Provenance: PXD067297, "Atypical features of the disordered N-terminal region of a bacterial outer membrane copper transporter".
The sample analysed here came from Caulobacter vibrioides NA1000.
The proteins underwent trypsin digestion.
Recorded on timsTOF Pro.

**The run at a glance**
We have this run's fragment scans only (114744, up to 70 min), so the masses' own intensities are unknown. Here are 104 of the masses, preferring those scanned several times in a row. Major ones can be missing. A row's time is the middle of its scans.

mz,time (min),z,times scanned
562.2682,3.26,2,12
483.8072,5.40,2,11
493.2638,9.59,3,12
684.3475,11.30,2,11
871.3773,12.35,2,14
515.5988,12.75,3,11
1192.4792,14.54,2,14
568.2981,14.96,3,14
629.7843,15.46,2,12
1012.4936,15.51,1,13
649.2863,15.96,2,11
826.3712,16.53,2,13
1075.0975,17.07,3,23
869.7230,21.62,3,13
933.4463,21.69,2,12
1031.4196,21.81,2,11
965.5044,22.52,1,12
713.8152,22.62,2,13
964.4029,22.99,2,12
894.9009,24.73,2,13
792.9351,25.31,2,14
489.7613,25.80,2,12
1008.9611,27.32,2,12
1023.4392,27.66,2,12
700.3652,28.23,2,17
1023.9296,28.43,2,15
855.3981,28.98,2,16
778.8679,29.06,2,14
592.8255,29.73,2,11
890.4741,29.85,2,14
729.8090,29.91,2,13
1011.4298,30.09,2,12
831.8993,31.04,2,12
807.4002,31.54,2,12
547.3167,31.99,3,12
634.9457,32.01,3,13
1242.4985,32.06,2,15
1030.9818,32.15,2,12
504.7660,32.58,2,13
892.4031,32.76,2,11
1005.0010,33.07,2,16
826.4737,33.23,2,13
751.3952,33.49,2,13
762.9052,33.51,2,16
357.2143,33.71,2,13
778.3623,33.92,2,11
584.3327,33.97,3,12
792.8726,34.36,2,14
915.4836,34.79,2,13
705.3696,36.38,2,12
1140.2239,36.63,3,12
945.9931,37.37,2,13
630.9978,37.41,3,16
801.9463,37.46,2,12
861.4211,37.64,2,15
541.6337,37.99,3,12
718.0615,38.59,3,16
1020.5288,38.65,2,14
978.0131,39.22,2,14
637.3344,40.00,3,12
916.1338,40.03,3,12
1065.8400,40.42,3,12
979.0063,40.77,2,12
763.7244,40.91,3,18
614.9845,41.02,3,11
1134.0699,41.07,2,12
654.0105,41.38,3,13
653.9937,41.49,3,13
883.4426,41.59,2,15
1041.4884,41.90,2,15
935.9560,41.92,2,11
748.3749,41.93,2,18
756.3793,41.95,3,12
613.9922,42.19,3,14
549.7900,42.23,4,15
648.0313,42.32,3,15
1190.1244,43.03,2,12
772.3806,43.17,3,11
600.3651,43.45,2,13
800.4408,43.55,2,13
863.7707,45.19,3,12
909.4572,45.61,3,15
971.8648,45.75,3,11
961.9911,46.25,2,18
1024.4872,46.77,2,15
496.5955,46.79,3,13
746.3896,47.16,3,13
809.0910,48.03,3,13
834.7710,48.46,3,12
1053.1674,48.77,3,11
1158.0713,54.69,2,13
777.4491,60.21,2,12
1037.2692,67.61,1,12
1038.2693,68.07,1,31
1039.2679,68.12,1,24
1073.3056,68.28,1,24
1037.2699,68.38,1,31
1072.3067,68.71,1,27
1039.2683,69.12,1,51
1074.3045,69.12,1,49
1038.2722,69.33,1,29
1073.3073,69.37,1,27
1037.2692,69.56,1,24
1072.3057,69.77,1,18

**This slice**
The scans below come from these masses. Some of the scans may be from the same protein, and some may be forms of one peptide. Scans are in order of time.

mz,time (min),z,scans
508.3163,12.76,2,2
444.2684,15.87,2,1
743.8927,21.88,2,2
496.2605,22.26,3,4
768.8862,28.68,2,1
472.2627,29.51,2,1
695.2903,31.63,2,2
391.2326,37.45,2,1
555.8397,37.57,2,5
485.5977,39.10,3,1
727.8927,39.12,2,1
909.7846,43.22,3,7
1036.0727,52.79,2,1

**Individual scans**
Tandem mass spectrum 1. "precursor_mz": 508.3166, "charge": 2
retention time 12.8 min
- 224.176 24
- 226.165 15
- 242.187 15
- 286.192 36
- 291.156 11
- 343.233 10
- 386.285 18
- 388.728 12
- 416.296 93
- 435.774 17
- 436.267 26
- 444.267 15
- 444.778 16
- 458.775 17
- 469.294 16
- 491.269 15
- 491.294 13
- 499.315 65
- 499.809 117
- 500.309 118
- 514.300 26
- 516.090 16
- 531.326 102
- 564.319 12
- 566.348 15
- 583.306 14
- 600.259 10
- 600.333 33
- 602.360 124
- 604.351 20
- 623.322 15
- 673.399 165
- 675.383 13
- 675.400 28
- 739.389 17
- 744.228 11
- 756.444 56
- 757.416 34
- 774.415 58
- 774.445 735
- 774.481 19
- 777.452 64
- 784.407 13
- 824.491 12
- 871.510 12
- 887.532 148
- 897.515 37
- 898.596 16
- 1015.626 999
Proposed sequence: KLTAADLKR 0.99
Protein: UPF0246 protein CCNA_03496 (CCNA_03496, B8H5B6)
Labelled peaks: b2-H2O 224.176, b2 242.187, y2-NH3 286.192, b3 343.233, y3 416.296, y8²⁺ 444.267, p-H2O²⁺ 499.315, p-NH3²⁺ 499.809, p-NH3²⁺ iso1 500.309, y4-NH3 514.300, y4 531.326, b6-NH3 583.306, b6 600.333, y5 602.360, y6 673.399, y7-H2O 756.444, y7-NH3 757.416, y7 774.445, b8-NH3 824.491, y8 887.532, p 1015.626

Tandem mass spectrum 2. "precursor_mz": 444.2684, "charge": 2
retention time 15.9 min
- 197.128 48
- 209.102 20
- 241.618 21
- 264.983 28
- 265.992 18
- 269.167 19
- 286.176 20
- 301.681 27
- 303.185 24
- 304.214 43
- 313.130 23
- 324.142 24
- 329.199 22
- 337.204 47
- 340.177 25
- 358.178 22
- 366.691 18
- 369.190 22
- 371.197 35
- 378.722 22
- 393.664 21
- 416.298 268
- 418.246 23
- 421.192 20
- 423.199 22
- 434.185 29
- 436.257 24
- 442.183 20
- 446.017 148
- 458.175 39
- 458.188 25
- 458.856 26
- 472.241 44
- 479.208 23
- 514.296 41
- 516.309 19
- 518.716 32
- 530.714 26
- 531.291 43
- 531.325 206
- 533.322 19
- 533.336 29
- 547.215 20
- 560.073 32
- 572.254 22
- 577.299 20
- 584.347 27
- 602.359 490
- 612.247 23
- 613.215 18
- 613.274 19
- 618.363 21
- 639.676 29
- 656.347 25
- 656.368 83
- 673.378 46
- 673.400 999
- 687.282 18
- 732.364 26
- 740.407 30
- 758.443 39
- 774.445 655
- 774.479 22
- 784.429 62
Relative to scan 1, the neutral mass is about 128.10 Da lighter. Recurring here: that scan's y3, y4, y5, y6 and y7. Shifted by that mass: scan 1's b6 to 472.241 (b5 here).
Proposed sequence: LTAADLKR 0.99
Protein: UPF0246 protein CCNA_03496 (CCNA_03496, B8H5B6)
Labelled peaks: b2-H2O 197.128, b3 286.176, y5²⁺ 301.681, y6²⁺ 337.204, y7-H2O²⁺ 378.722, y3 416.298, b5 472.241, y4-NH3 514.296, y4 531.325, y5-H2O 584.347, y5 602.359, y6-NH3 656.368, y6 673.400, y7 774.445

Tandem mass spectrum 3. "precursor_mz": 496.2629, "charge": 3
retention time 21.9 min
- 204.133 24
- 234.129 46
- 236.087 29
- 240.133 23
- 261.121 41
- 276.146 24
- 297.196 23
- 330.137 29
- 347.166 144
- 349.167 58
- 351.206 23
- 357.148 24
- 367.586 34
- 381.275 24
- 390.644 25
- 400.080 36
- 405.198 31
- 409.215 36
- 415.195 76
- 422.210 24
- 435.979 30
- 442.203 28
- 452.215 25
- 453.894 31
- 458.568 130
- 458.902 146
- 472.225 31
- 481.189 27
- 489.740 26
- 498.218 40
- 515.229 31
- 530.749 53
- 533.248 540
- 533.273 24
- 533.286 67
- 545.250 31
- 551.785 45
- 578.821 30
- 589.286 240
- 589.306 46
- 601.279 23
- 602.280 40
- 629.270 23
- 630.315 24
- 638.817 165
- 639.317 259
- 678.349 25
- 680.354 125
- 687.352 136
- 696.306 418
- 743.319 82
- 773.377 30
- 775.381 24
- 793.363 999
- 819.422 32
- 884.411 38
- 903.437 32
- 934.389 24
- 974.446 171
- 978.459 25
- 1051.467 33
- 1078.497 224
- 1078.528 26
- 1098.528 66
Proposed sequence: LPVVTC(+57.02)HFKEEK 0.99
Protein: UPF0246 protein CCNA_03496 (CCNA_03496, B8H5B6)
Labelled peaks: y3 405.198, y6²⁺ 409.215, y11³⁺ 458.568, y11³⁺ iso1 458.902, y8-H2O²⁺ 530.749, y4 533.286, y9²⁺ 589.286, y10-NH3²⁺ 630.315, y10²⁺ 638.817, y10²⁺ iso1 639.317, y11-H2O²⁺ 678.349, y5 680.354, y11²⁺ 687.352, y8 1078.497

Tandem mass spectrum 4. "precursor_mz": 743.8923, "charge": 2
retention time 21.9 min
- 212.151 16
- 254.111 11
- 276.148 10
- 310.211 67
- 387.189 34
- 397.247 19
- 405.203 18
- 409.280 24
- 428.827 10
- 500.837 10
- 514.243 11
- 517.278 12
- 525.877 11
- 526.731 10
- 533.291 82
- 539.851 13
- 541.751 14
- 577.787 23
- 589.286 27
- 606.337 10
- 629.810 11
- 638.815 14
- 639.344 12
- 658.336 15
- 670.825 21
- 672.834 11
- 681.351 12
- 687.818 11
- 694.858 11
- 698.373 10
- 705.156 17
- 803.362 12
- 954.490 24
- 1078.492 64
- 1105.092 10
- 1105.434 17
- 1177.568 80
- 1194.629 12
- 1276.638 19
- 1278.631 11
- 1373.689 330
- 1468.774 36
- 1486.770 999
The same neutral mass as scan 3, at another charge and at about the same time. The peaks in common include that scan's y3, y4, y8, y9²⁺ and y10²⁺.
Proposed sequence: LPVVTC(+57.02)HFKEEK 0.99
Protein: UPF0246 protein CCNA_03496 (CCNA_03496, B8H5B6)
Labelled peaks: b3 310.211, y3-H2O 387.189, internal PVVT 397.247, y3 405.203, b4 409.280, y4 533.291, y9²⁺ 589.286, y10-H2O²⁺ 629.810, y10²⁺ 638.815, b11²⁺ 670.825, b8 954.490, y8 1078.492, y9 1177.568, y10 1276.638, y11 1373.689, p 1486.770

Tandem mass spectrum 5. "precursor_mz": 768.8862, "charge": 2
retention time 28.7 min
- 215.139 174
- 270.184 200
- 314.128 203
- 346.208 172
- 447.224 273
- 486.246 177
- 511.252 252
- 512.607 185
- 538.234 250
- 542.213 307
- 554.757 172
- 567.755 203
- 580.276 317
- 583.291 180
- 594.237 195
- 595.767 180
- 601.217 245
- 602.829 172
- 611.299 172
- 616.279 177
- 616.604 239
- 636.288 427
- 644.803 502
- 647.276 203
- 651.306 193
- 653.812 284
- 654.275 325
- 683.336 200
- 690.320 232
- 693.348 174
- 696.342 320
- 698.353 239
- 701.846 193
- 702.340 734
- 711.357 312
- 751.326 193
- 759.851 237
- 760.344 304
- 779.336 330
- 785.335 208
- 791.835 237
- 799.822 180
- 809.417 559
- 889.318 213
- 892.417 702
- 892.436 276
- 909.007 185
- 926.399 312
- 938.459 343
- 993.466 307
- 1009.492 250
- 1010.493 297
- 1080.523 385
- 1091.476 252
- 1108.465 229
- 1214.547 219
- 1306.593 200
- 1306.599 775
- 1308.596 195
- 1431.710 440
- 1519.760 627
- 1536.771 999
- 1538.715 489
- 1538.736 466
Proposed sequence: TLNQAAEGHADPTLV 0.99
Protein: UPF0246 protein CCNA_03496 (CCNA_03496, B8H5B6)
Labelled peaks: b2 215.139, b5-NH3 511.252, b11²⁺ 554.757, b13-H2O²⁺ 644.803, b13²⁺ 653.812, b14-NH3²⁺ 701.846, y8 809.417, y9 938.459, b10 993.466, y10 1009.492, y10 iso1 1010.493, y11 1080.523, b11-NH3 1091.476, b13 1306.599, p 1536.771

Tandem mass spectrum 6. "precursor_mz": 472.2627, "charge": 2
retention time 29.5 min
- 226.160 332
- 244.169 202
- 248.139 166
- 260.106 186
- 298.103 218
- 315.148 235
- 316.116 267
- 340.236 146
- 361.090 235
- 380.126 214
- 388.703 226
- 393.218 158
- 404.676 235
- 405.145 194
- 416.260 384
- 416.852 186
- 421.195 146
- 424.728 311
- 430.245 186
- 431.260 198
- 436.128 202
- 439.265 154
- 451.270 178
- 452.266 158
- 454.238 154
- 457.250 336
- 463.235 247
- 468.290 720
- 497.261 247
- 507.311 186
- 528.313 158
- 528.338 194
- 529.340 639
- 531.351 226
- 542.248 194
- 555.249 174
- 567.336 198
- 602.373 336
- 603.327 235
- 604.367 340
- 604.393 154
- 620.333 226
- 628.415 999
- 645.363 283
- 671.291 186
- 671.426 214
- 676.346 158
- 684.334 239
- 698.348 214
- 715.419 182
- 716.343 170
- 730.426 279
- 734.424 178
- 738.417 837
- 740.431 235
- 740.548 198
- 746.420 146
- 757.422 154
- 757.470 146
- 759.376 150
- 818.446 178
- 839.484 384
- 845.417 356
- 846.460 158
Proposed sequence: unassigned

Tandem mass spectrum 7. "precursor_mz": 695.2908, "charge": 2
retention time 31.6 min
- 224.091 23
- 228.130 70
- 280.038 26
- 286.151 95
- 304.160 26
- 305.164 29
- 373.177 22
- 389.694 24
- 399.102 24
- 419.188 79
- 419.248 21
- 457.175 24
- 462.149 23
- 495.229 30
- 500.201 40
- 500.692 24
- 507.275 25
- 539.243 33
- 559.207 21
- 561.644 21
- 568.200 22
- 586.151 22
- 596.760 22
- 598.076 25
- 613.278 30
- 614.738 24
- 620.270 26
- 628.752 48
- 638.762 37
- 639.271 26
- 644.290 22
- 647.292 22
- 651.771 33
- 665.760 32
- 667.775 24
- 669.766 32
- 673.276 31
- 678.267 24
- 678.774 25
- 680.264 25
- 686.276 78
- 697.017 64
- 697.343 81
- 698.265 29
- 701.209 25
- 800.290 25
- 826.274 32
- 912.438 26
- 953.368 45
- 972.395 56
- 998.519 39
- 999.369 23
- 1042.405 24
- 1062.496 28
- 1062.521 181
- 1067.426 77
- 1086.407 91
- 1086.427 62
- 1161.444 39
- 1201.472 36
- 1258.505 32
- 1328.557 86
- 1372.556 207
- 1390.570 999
Proposed sequence: none found

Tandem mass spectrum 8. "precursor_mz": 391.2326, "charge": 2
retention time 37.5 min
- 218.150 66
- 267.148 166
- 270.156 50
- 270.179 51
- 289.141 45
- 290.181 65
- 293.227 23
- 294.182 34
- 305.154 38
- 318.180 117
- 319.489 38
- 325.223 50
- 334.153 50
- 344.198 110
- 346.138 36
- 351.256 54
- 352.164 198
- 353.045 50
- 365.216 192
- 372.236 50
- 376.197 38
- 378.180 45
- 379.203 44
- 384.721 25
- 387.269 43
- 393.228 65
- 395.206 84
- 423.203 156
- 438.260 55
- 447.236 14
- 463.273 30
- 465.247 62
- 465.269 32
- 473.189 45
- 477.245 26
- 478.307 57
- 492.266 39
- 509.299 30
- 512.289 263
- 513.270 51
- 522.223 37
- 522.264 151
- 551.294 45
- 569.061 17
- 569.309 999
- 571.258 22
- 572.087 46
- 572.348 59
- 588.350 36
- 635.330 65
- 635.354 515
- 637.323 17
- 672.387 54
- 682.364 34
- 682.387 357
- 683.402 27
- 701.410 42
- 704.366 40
Proposed sequence: VLGFFAK 0.99
Protein: UPF0246 protein CCNA_03496 (CCNA_03496, B8H5B6)
Labelled peaks: y2 218.150, b3 270.179, internal LGF 318.180, internal GFF 352.164, y3 365.216, internal GFFA 423.203, internal LGFF 465.247, y4 512.289, y5 569.309, b6 635.354, y6 682.387

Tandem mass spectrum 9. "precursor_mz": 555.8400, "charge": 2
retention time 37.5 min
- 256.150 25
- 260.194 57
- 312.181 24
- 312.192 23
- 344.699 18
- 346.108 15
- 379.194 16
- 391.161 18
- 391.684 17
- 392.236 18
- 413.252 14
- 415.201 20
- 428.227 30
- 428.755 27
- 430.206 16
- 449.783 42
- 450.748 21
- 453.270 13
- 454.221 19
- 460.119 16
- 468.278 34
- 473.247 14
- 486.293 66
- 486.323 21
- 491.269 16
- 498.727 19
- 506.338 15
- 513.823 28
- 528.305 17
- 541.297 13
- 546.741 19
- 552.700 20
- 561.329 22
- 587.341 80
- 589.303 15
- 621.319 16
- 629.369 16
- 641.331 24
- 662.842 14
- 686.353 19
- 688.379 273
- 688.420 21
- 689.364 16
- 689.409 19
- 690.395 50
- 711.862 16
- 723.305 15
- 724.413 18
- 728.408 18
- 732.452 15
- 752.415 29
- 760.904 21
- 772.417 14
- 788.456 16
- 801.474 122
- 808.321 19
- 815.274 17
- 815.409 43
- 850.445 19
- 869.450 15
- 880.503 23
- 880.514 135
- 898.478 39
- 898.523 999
Proposed sequence: VLPLTTPELK 0.99
Protein: UPF0246 protein CCNA_03496 (CCNA_03496, B8H5B6)
Labelled peaks: y2 260.194, internal PLT 312.192, y6²⁺ 344.699, y7-H2O²⁺ 392.236, y4-H2O 468.278, y4 486.293, b5-H2O 506.338, y5 587.341, y6 688.379, y7 801.474, y8-H2O 880.514, y8 898.523

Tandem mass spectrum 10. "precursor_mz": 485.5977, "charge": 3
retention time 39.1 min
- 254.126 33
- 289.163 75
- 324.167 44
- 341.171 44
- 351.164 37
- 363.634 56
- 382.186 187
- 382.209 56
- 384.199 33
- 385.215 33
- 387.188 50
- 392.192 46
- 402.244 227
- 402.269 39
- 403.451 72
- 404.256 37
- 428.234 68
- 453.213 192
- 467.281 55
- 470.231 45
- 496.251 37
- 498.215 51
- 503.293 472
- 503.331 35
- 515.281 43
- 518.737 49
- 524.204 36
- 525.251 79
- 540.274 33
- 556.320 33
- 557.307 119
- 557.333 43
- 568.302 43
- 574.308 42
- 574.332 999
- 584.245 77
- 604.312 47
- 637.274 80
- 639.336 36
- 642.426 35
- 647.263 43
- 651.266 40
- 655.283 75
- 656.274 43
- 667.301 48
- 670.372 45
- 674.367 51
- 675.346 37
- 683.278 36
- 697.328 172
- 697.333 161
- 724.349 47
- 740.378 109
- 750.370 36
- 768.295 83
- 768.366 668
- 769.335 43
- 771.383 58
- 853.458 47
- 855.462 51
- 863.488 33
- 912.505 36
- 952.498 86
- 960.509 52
Proposed sequence: LMHISDALATLNR 0.99
Protein: UPF0246 protein CCNA_03496 (CCNA_03496, B8H5B6)
Labelled peaks: y2 289.163, b3 382.186, y3-NH3 385.215, internal ISDA 387.188, y3 402.244, y8-H2O²⁺ 428.234, y4 503.293, y5-H2O 556.320, y5-NH3 557.307, y5 574.332, b6 697.333, a7 740.378, b7-H2O 750.370, b7 768.366, y8-H2O 855.462, b9 952.498, y9 960.509

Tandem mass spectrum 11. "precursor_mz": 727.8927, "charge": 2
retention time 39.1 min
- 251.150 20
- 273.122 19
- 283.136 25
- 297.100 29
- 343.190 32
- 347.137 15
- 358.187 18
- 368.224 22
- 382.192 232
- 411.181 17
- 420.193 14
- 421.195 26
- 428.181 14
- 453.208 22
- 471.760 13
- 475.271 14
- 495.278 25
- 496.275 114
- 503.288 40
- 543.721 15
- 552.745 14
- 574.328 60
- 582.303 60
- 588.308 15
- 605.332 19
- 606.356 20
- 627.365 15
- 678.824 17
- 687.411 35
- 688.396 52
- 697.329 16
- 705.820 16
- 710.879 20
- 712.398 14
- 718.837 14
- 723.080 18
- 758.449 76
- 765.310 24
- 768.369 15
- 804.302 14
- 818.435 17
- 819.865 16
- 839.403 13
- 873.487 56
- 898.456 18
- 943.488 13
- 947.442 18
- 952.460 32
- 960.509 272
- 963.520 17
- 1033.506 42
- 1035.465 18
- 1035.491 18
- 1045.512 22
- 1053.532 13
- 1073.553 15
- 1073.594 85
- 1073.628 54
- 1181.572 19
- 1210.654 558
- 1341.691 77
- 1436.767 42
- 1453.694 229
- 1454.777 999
Same neutral mass as scan 10, in a different charge state and at about the same time. Recurring here: scan 10's b3, b6, b7, y4, y5 and y9.
Proposed sequence: LMHISDALATLNR 0.99
Protein: UPF0246 protein CCNA_03496 (CCNA_03496, B8H5B6)
Labelled peaks: internal HI 251.150, b3 382.192, internal HISD 453.208, y9-H2O²⁺ 471.760, b4 495.278, y4 503.288, y5 574.328, b5 582.303, y6 687.411, b6 697.329, y7 758.449, b7 768.369, y8 873.487, y9-NH3 943.488, y9 960.509, b10 1053.532, y10 1073.594, y11 1210.654, y12 1341.691, p 1454.777

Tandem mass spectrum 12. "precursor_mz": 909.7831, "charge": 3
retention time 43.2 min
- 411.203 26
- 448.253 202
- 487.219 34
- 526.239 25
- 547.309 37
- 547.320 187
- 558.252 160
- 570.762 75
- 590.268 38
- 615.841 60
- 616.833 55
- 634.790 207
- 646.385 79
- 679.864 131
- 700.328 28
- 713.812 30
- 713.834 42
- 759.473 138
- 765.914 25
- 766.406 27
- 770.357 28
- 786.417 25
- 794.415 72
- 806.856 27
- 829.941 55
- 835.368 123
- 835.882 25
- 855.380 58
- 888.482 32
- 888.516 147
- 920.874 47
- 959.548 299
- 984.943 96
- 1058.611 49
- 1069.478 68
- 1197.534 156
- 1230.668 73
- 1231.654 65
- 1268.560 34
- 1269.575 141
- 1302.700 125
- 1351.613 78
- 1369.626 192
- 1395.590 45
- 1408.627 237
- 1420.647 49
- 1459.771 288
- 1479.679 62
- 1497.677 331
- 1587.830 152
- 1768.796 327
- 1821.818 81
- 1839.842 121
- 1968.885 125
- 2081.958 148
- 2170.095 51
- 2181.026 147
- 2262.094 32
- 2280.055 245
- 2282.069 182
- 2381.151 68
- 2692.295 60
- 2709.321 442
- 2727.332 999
Proposed sequence: none found

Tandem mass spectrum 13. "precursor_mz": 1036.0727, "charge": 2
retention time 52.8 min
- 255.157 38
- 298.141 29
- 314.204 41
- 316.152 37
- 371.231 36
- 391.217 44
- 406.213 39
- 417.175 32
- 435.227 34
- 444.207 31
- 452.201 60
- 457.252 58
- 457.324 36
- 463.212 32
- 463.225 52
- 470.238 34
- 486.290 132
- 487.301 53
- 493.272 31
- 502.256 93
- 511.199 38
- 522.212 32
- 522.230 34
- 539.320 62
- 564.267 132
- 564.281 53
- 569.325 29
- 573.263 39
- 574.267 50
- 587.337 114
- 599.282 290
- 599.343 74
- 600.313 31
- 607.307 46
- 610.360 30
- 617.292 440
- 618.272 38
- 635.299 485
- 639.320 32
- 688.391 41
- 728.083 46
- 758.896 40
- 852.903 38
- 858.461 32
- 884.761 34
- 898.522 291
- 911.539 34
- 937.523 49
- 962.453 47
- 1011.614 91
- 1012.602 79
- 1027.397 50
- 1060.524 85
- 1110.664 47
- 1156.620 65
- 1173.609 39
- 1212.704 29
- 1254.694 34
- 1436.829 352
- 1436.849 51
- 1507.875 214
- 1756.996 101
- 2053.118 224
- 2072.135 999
Relative to scan 9, this peptide measures about 960.47 Da heavier. The peaks in common include scan 9's y4, y5, y6 and y8.
Proposed sequence: SLDFTAPQTVLPLTTPELK 0.99
Protein: UPF0246 protein CCNA_03496 (CCNA_03496, B8H5B6)
Labelled peaks: b3-H2O 298.141, internal TVL 314.204, b3 316.152, y3-H2O 371.231, b4 463.225, y4 486.290, internal PQTVL 539.320, b5 564.267, y5-H2O 569.325, y5 587.337, a6 607.307, b6-H2O 617.292, b6 635.299, y6 688.391, y8 898.522, y9 1011.614, b10 1060.524, y10 1110.664, b11 1173.609, y13 1436.829, y14 1507.875

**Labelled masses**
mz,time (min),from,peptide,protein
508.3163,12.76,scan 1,KLTAADLKR,CCNA_03496
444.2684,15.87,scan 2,LTAADLKR,CCNA_03496
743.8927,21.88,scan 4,LPVVTC(+57.02)HFKEEK,CCNA_03496
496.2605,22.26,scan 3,LPVVTC(+57.02)HFKEEK,CCNA_03496
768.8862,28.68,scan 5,TLNQAAEGHADPTLV,CCNA_03496
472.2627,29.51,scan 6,no label,-
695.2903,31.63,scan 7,no label,-
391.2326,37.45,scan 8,VLGFFAK,CCNA_03496
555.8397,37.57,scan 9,VLPLTTPELK,CCNA_03496
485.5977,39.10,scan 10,LMHISDALATLNR,CCNA_03496
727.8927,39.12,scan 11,LMHISDALATLNR,CCNA_03496
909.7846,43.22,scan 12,no label,-
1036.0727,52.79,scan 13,SLDFTAPQTVLPLTTPELK,CCNA_03496

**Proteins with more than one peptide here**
- Scans 1, 2, 3, 4, 5, 8, 9, 10, 11 and 13: 8 peptides of UPF0246 protein CCNA_03496 (CCNA_03496, B8H5B6). These scans cover residues 10-28, 40-61, 152-166, 184-195 and 201-207 of its 255 residues.